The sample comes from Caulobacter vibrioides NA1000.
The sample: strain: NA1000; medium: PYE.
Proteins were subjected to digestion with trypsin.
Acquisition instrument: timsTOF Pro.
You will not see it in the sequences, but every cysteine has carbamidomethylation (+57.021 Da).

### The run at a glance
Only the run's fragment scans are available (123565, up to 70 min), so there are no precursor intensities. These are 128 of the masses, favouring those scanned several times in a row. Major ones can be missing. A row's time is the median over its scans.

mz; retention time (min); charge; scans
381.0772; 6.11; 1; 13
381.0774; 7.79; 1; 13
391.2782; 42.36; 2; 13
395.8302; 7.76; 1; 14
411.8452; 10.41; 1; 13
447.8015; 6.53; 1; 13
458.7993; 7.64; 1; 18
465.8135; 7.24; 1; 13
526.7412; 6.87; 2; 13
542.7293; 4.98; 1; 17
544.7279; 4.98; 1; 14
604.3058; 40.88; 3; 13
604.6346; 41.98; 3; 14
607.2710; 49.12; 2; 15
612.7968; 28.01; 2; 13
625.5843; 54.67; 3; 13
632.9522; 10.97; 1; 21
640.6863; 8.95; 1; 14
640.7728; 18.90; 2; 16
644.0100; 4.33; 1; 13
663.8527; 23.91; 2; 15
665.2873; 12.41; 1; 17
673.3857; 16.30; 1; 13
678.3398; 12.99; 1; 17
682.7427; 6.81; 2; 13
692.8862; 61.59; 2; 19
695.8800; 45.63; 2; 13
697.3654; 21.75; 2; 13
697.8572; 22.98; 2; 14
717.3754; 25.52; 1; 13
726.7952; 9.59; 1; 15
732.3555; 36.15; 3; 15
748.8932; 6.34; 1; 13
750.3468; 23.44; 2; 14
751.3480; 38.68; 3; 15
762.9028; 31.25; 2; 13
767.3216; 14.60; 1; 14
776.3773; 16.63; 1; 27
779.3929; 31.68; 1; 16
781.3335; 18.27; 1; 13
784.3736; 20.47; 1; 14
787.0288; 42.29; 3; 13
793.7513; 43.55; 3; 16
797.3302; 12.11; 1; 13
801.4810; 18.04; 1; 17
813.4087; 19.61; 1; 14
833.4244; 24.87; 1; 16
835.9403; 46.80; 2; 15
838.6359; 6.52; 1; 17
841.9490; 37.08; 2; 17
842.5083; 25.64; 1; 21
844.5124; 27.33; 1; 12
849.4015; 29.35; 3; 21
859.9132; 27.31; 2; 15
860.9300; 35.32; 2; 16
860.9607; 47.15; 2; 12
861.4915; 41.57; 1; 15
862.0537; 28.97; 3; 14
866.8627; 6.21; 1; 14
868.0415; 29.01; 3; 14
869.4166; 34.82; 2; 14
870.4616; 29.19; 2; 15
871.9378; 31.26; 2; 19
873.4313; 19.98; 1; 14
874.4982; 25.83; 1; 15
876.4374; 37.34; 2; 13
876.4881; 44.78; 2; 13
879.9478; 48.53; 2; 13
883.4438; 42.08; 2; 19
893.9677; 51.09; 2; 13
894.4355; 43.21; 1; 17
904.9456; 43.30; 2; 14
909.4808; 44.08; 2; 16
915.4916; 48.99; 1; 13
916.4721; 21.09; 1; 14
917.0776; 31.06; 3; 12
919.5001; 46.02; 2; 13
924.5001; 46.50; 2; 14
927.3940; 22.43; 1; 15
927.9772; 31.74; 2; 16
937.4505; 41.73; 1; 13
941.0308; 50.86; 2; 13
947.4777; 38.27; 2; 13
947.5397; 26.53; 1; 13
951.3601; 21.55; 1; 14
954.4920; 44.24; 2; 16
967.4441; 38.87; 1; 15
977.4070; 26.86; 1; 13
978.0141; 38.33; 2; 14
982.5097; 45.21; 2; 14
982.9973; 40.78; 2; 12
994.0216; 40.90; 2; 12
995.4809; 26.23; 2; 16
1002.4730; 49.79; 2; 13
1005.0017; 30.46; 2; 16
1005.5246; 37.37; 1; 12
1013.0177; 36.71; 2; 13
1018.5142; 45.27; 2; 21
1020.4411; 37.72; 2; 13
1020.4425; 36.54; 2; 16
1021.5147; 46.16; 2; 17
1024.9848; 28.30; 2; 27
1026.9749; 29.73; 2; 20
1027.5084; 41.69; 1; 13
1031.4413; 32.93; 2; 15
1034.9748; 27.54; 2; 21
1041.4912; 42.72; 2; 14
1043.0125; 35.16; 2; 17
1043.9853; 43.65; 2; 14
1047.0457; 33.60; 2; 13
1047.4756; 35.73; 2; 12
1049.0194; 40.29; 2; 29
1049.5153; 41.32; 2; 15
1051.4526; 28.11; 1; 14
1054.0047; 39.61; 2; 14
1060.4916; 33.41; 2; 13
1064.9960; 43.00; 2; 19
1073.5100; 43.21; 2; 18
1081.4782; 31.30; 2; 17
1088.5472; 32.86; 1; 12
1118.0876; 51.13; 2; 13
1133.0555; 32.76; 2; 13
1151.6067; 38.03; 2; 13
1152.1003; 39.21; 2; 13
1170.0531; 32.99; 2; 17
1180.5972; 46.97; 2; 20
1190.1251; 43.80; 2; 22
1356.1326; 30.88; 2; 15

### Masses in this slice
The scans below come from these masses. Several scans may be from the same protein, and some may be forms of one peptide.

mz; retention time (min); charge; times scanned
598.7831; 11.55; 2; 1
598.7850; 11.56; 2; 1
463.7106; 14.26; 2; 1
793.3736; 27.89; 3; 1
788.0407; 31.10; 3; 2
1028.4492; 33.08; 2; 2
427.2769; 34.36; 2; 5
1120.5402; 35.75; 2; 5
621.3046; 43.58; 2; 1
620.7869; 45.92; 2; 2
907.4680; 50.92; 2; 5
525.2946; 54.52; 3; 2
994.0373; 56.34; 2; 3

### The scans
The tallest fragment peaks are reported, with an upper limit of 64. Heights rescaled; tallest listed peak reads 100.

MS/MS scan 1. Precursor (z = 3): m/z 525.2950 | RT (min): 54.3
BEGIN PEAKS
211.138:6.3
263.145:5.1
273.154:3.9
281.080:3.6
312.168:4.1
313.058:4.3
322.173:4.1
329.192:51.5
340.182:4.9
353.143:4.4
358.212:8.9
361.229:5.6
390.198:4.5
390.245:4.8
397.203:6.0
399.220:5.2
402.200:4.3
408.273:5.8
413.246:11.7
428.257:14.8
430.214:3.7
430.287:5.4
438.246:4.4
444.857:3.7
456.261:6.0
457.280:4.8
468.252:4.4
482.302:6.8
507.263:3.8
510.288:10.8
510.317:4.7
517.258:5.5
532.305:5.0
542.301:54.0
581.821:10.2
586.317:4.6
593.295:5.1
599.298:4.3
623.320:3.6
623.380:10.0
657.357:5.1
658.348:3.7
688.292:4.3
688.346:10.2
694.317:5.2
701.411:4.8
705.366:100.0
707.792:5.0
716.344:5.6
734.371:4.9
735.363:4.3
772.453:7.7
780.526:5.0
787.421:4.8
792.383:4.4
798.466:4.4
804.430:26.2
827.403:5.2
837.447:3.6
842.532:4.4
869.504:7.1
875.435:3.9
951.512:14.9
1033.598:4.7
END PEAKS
Peptide: AVELPIFVYNVPGR [confident, 99%]
Protein: 4-hydroxy-tetrahydrodipicolinate synthase (dapA, Q9A900)
Peak annotations: y5-NH3++ 263.15 | y3-NH3 312.17 | int(ELP-H2O) 322.17 | y3 329.19 | int(ELP) 340.18 | int(PIF) 358.21 | b4 413.25 | y4 428.26 | int(PIFV) 457.28 | b5 510.29 | y5 542.30 | b6 623.38 | y6-NH3 688.35 | y6 705.37 | y7-NH3 787.42 | y7 804.43 | b8 869.50 | y8 951.51

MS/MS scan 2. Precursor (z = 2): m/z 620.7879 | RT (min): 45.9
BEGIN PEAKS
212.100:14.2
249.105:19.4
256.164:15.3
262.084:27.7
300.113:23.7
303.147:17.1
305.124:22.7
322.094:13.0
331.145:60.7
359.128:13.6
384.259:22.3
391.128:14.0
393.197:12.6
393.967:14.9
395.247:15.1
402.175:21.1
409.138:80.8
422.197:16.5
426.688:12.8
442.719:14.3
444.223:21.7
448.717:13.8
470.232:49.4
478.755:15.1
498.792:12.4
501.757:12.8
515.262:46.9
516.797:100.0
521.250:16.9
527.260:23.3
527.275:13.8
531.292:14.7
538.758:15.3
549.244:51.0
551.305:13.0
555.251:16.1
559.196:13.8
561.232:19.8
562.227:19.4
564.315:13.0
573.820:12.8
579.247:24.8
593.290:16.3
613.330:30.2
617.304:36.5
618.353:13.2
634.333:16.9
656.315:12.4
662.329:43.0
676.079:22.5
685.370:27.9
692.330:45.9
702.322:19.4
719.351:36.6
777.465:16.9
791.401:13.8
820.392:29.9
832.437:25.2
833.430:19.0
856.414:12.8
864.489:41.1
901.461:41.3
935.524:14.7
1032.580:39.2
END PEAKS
Peptide: FAMAQLGLCTE [confident, 99%]
Protein: 4-hydroxy-tetrahydrodipicolinate synthase (dapA, Q9A900)
Peak annotations: y2 249.11 | int(MAQ) 331.15 | y3-H2O 391.13 | y3 409.14 | int(MAQL) 444.22 | a5 521.25 | b5 549.24 | y5-H2O 561.23 | y5 579.25 | a6 634.33 | b6 662.33 | y6 692.33 | b7-NH3 702.32 | b7 719.35 | y7 820.39 | b8 832.44

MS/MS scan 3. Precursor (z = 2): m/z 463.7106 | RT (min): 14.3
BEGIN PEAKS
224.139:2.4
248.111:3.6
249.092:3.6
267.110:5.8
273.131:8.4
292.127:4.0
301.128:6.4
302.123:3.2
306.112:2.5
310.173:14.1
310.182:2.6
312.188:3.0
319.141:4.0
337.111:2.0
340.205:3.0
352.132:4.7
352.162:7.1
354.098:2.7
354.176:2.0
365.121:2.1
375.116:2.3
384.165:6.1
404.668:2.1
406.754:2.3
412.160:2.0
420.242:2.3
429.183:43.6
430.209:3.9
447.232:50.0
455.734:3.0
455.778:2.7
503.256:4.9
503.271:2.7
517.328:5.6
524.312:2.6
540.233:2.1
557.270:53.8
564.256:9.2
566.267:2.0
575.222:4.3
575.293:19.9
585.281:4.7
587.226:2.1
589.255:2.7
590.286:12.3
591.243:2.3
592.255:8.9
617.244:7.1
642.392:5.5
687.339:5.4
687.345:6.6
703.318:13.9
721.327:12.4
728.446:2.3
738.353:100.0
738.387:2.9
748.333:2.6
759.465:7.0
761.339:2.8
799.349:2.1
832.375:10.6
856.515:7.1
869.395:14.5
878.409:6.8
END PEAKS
Peptide: GMYQHYK [confident, 98%]
Protein: 4-hydroxy-tetrahydrodipicolinate synthase (dapA, Q9A900)
Peak annotations: int(HY-CO) 273.13 | int(YQ) 292.13 | int(HY) 301.13 | y2 310.17 | b3 352.13 | int(YQH) 429.18 | y3-NH3 430.21 | y3 447.23 | y4 575.29 | a5 589.26 | b5 617.24 | y5-NH3 721.33 | y5 738.35 | y6 869.40

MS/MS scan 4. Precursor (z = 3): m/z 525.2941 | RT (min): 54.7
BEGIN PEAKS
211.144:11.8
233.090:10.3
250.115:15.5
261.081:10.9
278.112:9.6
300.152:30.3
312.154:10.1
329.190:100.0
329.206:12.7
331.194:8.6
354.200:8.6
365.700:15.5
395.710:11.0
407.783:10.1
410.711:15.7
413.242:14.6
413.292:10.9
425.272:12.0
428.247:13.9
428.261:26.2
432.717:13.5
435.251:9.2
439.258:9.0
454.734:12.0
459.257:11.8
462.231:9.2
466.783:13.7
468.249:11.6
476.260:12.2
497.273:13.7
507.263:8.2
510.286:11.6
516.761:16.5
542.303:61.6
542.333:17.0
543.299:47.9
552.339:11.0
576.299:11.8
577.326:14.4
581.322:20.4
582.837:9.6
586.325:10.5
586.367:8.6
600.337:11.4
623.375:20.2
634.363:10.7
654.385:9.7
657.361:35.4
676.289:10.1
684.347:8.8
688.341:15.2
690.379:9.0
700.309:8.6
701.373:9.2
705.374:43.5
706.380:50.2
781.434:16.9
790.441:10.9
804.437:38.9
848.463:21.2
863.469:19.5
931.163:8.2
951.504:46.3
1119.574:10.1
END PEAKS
The same precursor as scan 1 and at about the same time. Recurring here: that scan's b5, b6, y3, y4, y5, y6, y7 and y8.
Peptide: AVELPIFVYNVPGR [confident, 99%]
Protein: 4-hydroxy-tetrahydrodipicolinate synthase (dapA, Q9A900)
Peak annotations: b3 300.15 | y3 329.19 | b4 413.24 | y4 428.26 | int(VELP) 439.26 | y8++ 476.26 | b5 510.29 | y5 542.30 | y10++ 581.32 | b6 623.38 | y6-NH3 688.34 | y6 705.37 | y7 804.44 | y8 951.50

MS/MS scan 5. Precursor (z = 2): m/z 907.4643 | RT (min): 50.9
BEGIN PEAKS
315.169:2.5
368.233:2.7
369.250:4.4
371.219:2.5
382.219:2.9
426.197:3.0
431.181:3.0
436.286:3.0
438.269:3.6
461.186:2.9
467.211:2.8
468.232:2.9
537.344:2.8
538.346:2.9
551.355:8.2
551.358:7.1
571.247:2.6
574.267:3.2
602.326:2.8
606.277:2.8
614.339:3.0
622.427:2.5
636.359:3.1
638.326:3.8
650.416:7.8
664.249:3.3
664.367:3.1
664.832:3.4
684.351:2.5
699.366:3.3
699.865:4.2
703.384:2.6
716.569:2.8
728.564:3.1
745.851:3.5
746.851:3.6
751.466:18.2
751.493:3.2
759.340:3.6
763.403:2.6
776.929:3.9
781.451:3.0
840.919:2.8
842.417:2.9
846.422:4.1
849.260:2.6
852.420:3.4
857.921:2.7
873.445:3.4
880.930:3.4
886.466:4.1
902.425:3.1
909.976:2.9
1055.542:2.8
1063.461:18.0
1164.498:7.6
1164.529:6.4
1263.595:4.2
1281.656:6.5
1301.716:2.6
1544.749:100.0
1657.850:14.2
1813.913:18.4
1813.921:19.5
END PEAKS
Peptide: GVIPALVTPFRDGEVDE [likely, 80%]
Protein: 4-hydroxy-tetrahydrodipicolinate synthase (dapA, Q9A900), if the peptide is right
Peak annotations: b5 438.27 | b6 551.36 | a7 622.43 | b7 650.42 | b8 751.47 | y9 1063.46 | y10 1164.53 | y11 1263.60 | y14 1544.75 | y15 1657.85 | prec 1813.92

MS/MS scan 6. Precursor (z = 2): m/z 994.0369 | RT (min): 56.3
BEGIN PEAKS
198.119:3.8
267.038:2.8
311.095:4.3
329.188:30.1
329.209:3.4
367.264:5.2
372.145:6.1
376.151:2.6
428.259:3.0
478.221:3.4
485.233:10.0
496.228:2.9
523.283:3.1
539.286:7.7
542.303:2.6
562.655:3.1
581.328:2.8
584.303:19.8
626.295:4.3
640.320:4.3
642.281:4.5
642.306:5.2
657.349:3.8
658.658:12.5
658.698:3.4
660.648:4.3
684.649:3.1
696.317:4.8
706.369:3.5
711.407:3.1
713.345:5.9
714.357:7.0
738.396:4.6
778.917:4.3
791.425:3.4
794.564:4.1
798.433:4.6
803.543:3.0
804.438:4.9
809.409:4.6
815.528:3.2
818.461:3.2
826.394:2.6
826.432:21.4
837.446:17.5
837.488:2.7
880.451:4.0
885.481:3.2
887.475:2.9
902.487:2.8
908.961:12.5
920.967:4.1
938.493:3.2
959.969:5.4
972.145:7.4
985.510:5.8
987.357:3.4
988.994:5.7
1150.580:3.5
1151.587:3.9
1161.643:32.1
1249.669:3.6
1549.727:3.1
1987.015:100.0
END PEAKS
Relative to scan 1, the neutral mass is about 413.20 Da heavier. The peaks in common include that scan's y3, y4, y5 and y7. Moved by the same mass: scan 1's b4 to 826.43 (b8 here).
Peptide: AINDAVELPIFVYNVPGR [probable, 90%]
Protein: 4-hydroxy-tetrahydrodipicolinate synthase (dapA, Q9A900)
Peak annotations: y3 329.19 | y4 428.26 | b5 485.23 | y5 542.30 | y10++ 581.33 | b6 584.30 | b7-NH3 696.32 | b7 713.35 | y14-NH3++ 778.92 | a8 798.43 | y7 804.44 | b8-NH3 809.41 | b8 826.43 | prec-NH3++ 985.51 | y10 1161.64

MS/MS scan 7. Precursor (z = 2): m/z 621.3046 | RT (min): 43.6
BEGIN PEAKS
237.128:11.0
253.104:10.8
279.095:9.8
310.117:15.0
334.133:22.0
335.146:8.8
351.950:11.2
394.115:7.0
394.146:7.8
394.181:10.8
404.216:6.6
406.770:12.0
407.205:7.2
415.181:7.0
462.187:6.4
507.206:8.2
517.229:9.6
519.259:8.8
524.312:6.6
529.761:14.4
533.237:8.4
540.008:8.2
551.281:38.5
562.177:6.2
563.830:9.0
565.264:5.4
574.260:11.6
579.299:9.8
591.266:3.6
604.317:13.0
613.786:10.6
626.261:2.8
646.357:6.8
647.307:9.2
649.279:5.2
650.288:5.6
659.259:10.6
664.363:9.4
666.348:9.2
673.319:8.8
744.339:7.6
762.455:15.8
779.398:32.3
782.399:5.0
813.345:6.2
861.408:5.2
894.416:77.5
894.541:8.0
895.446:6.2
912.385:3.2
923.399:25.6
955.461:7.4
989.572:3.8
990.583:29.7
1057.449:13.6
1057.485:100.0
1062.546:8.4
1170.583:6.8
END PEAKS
Peptide: ALYDDLFDAAK [confident, 99%]
Protein: Acetyltransferase, GNAT superfamily (CCNA_03523, A0A0H3CF60)
Peak annotations: y4 404.22 | int(LYDD) 507.21 | y5 551.28 | y6-H2O 646.36 | y6 664.36 | b6-H2O 673.32 | y7 779.40 | y8 894.42 | y9 1057.49 | y10 1170.58

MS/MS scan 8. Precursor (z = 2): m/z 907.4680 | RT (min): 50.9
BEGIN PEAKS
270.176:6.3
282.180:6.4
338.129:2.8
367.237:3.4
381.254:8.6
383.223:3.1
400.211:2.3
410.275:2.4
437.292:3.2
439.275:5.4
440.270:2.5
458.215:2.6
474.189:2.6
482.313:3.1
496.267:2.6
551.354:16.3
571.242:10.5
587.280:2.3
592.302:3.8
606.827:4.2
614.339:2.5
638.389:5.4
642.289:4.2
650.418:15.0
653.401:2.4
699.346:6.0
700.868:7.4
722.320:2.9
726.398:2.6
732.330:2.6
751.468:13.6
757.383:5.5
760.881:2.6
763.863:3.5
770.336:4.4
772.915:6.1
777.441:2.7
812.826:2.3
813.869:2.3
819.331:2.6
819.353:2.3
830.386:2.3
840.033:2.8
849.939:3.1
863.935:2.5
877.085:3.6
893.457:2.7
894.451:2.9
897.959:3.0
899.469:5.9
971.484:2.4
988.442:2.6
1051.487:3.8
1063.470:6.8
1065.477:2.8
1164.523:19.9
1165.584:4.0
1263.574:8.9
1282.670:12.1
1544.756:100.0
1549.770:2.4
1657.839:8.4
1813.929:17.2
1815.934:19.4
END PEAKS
Peptide: GVIPALVTPFRDGEVDE [probable, 90%]
Protein: 4-hydroxy-tetrahydrodipicolinate synthase (dapA, Q9A900)
Peak annotations: b3 270.18 | int(IPA) 282.18 | b4 367.24 | b6 551.35 | b7 650.42 | b8 751.47 | y7 819.35 | y9 1063.47 | y10 1164.52 | y11 1263.57 | y14 1544.76 | y15 1657.84 | prec 1813.93

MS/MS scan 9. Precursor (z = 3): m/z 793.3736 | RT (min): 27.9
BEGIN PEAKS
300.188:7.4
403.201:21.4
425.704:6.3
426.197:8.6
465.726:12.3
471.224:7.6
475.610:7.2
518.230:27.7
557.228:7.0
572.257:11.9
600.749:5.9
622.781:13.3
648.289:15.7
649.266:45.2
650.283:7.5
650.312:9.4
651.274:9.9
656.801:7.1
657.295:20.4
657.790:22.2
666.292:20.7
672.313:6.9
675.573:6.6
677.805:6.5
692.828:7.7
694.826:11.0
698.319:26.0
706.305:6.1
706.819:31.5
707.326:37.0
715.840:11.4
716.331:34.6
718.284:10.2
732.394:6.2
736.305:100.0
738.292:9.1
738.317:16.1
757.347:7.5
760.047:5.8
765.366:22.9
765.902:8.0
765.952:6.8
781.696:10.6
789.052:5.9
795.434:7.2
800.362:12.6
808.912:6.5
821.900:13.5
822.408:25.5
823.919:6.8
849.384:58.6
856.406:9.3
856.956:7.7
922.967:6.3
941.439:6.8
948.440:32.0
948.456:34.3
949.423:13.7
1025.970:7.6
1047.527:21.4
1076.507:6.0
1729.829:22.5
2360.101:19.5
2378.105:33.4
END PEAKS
Peptide: LSQM[Oxidation]QTHVSDTSVVLSMDNNR [confident, 99%]
Protein: Keratin, type II cytoskeletal 5 (KRT5, P13647, Homo sapiens) (or a close relative), a common contaminant
Peak annotations: int(VLS) 300.19 | y3 403.20 | y8-H2O++ 465.73 | b8++ 471.22 | y4 518.23 | b10++ 572.26 | b11++ 622.78 | y5 649.27 | b12-H2O++ 657.30 | b12-NH3++ 657.79 | b12++ 666.29 | b13-H2O++ 706.82 | b13-NH3++ 707.33 | b13++ 715.84 | y6-H2O 718.28 | y6 736.31 | b14++ 765.37 | b15++ 821.90 | b15++ isotope 822.41 | y7 849.38 | b16-H2O++ 856.41 | b8 941.44 | y8 948.46 | y9 1047.53 | b16 1729.83 | prec 2378.11

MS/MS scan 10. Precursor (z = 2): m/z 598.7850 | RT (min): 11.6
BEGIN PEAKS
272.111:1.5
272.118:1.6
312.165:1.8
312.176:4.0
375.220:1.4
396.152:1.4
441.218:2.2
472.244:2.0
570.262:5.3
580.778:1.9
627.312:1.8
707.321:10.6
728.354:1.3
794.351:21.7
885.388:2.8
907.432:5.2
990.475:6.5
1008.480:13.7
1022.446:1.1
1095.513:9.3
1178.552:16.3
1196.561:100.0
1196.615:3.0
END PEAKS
Peptide: TSTLSHEEHR [confident, 99%]
Protein: 4-hydroxy-tetrahydrodipicolinate synthase (dapA, Q9A900)
Peak annotations: b3-H2O 272.12 | y2 312.18 | int(HEE) 396.15 | y3 441.22 | b5-H2O 472.24 | y4 570.26 | b6 627.31 | y5 707.32 | y6 794.35 | b8 885.39 | y7 907.43 | y8-H2O 990.48 | y8 1008.48 | b9 1022.45 | y9 1095.51 | prec 1196.56

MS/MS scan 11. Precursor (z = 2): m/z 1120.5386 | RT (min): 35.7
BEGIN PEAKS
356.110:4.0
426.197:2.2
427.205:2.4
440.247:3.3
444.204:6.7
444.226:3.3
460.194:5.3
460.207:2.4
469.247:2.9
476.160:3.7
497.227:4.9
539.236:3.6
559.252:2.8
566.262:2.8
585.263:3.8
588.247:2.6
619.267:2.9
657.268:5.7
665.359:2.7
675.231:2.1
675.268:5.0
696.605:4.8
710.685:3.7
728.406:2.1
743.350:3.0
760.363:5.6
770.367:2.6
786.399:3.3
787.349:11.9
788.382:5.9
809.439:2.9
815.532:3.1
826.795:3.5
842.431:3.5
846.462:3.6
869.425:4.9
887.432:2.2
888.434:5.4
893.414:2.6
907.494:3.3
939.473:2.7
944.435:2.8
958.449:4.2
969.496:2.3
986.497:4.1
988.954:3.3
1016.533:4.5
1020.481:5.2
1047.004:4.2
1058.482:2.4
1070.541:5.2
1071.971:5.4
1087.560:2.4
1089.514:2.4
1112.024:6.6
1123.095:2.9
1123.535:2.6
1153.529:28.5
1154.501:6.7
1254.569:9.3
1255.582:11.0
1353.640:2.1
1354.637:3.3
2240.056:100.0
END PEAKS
Peptide: TVGADACLVVTPYYNRPSQE [confident, 99%]
Protein: 4-hydroxy-tetrahydrodipicolinate synthase (dapA, Q9A900)
Peak annotations: b5-H2O 426.20 | b5 444.20 | int(ACLV) 444.23 | y4 460.21 | b6-H2O 497.23 | y10-NH3++ 619.27 | b7-H2O 657.27 | b7 675.27 | b9-H2O 869.43 | b9 887.43 | y7 893.41 | b17++ 939.47 | b10 986.50 | y18++ 1020.48 | b19++ 1047.00 | b11 1087.56 | prec-NH3++ 1112.02 | y9 1153.53 | y10 1254.57 | y10 isotope 1255.58 | y11 1353.64 | y11 isotope 1354.64 | prec 2240.06

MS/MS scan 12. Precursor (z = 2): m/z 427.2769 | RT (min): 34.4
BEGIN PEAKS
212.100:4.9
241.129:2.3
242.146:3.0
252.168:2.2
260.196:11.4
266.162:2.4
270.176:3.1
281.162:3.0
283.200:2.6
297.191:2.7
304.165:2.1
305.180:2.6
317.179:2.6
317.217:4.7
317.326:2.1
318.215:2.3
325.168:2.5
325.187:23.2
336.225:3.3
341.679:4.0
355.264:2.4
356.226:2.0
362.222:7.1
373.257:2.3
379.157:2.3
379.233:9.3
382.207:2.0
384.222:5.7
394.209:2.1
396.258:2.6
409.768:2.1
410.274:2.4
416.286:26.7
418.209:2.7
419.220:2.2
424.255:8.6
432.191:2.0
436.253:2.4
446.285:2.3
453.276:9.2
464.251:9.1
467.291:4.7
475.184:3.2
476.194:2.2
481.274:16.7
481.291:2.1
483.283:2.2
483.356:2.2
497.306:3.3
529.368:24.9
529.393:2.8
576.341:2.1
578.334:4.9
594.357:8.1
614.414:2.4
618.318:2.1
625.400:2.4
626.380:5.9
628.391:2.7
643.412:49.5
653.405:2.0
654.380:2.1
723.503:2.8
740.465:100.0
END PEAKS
Peptide: LPNIVGIK [confident, 99%]
Protein: 4-hydroxy-tetrahydrodipicolinate synthase (dapA, Q9A900)
Peak annotations: int(PN) 212.10 | y2 260.20 | a3 297.19 | y3 317.22 | b3 325.19 | y7-NH3++ 362.22 | int(NIVG) 384.22 | y4 416.29 | int(PNIV) 424.26 | int(PNIVG) 481.27 | y5 529.37 | b6 594.36 | y6-NH3 626.38 | y6 643.41 | y7 740.47

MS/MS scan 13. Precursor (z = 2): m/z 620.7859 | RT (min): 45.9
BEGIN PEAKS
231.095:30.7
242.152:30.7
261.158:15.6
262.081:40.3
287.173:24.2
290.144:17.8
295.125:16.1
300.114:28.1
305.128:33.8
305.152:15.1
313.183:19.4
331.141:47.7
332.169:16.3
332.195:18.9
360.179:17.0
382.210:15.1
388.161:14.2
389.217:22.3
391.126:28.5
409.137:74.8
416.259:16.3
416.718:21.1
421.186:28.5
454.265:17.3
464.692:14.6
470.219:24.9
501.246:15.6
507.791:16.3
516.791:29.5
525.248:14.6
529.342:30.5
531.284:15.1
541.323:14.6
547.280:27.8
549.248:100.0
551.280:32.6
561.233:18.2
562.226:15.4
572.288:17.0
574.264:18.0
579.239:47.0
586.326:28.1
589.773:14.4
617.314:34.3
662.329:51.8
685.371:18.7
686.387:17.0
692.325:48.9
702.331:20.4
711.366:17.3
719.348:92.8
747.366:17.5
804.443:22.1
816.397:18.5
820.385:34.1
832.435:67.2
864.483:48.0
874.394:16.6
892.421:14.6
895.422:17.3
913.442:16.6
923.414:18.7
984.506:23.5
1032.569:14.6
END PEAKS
Same precursor as scan 2 and at about the same time. Shared peaks include that scan's b5, b6, b7, b8, y3, y5, y6 and y7.
Peptide: FAMAQLGLCTE [confident, 99%]
Protein: 4-hydroxy-tetrahydrodipicolinate synthase (dapA, Q9A900)
Peak annotations: y2-H2O 231.10 | int(AQL) 313.18 | int(MAQ) 331.14 | y3-H2O 391.13 | y3 409.14 | b4 421.19 | b5 549.25 | y5-H2O 561.23 | y5 579.24 | b6 662.33 | y6 692.33 | b7-NH3 702.33 | b7 719.35 | a8 804.44 | y7 820.39 | b8 832.44 | y8-NH3 874.39

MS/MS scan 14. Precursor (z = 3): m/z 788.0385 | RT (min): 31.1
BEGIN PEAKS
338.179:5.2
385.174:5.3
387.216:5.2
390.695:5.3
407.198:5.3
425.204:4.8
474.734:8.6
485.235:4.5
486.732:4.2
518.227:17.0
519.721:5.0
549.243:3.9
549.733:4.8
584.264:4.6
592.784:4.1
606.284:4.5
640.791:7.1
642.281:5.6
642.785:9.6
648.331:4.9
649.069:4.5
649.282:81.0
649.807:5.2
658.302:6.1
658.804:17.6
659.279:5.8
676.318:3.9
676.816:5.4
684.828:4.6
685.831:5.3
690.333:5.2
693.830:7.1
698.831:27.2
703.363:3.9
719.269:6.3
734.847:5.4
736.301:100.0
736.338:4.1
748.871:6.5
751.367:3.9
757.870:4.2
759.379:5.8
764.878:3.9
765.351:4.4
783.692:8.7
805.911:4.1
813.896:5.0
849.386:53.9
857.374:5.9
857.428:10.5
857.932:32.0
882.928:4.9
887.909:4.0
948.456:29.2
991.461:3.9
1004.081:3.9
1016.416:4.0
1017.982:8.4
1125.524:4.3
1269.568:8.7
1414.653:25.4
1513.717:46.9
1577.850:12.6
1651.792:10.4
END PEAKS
Against scan 9, the neutral mass is about 16.01 Da lighter. The peaks in common include that scan's y4, y5, y6, y7 and y8. Moved by the same mass, divided by the ion's charge: scan 9's b12++ to 658.30, b15++ to 813.90.
Peptide: LSQMQTHVSDTSVVLSMDNNR [probable, 90%]
Protein: Keratin, type II cytoskeletal 5 (KRT5, P13647, Homo sapiens) (or a close relative), a common contaminant
Peak annotations: int(THV) 338.18 | y7++ 425.20 | y8++ 474.73 | y4 518.23 | y5 649.28 | b12++ 658.30 | b13-H2O++ 698.83 | y6-NH3 719.27 | y6 736.30 | b15++ 813.90 | y7 849.39 | b16++ 857.43 | y16++ 887.91 | y8 948.46 | b13 1414.65 | b14 1513.72

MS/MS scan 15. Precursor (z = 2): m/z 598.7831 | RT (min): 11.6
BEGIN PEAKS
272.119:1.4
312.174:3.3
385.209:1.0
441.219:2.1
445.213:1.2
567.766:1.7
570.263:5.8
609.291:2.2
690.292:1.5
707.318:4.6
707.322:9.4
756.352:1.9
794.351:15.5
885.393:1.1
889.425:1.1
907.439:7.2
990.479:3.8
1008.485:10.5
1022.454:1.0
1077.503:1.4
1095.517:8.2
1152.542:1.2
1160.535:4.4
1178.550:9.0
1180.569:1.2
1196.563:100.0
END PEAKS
Same precursor as scan 10 and at about the same time. Shared peaks include that scan's y2, y3, y4, y5, y6, y7, y8 and y9.
Peptide: TSTLSHEEHR [confident, 99%]
Protein: 4-hydroxy-tetrahydrodipicolinate synthase (dapA, Q9A900)
Peak annotations: y2 312.17 | b4-H2O 385.21 | y3 441.22 | y7-H2O++ 445.21 | y4 570.26 | y5-NH3 690.29 | y5 707.32 | b7 756.35 | y6 794.35 | b8 885.39 | y7-H2O 889.43 | y7 907.44 | y8-H2O 990.48 | y8 1008.49 | b9 1022.45 | y9-H2O 1077.50 | y9 1095.52 | prec 1196.56

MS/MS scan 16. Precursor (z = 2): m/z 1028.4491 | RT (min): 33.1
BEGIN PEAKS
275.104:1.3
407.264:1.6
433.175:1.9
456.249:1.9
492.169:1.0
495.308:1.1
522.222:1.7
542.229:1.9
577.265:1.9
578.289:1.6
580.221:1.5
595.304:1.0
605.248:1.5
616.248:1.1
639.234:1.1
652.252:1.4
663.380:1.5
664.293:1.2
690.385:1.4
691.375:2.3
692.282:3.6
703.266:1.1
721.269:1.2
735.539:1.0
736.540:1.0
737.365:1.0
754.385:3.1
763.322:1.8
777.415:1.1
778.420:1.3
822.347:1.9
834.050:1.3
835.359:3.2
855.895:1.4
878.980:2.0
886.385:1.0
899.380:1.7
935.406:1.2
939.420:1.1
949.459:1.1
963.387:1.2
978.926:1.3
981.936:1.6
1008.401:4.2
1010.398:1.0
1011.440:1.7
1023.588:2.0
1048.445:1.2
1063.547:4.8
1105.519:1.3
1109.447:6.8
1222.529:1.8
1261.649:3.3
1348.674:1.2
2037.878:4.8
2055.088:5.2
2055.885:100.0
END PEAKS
Peptide: IGDGFDSAALTGEDNADTMR [probable, 90%]
Protein: Chorismate synthase (aroC, B8H3W7)
Peak annotations: y4 522.22 | b6 605.25 | a7 664.29 | b7 692.28 | b8 763.32 | y7 822.35 | y19-NH3++ 963.39 | y9 1008.40 | b12 1105.52 | y10 1109.45 | y11 1222.53 | prec 2055.89

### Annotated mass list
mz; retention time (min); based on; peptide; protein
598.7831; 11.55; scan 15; TSTLSHEEHR; dapA
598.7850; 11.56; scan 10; TSTLSHEEHR; dapA
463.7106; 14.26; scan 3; GMYQHYK; dapA
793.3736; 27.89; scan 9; LSQM[Oxidation]QTHVSDTSVVLSMDNNR; KRT5 of Homo sapiens (or a close relative), a contaminant
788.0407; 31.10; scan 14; LSQMQTHVSDTSVVLSMDNNR; KRT5 of Homo sapiens (or a close relative), a contaminant
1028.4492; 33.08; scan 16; IGDGFDSAALTGEDNADTMR; aroC
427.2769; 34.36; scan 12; LPNIVGIK; dapA
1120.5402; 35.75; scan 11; TVGADACLVVTPYYNRPSQE; dapA
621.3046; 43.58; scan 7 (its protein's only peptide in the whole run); ALYDDLFDAAK; Acetyltransferase, GNAT superfamily (A0A0H3CF60) (rests on one peptide)
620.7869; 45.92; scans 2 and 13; FAMAQLGLCTE; dapA
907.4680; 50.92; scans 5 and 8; GVIPALVTPFRDGEVDE; dapA
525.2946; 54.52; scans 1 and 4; AVELPIFVYNVPGR; dapA
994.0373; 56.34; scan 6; AINDAVELPIFVYNVPGR; dapA

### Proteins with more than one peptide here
- Scans 1, 2, 3, 4, 6, 8, 10, 11, 12, 13 and 15: 8 peptides of 4-hydroxy-tetrahydrodipicolinate synthase (dapA, Q9A900). These scans cover residues 8-24, 51-60, 97-141, 157-164 and 257-267 of its 294 residues. Scan 5 may belong here too.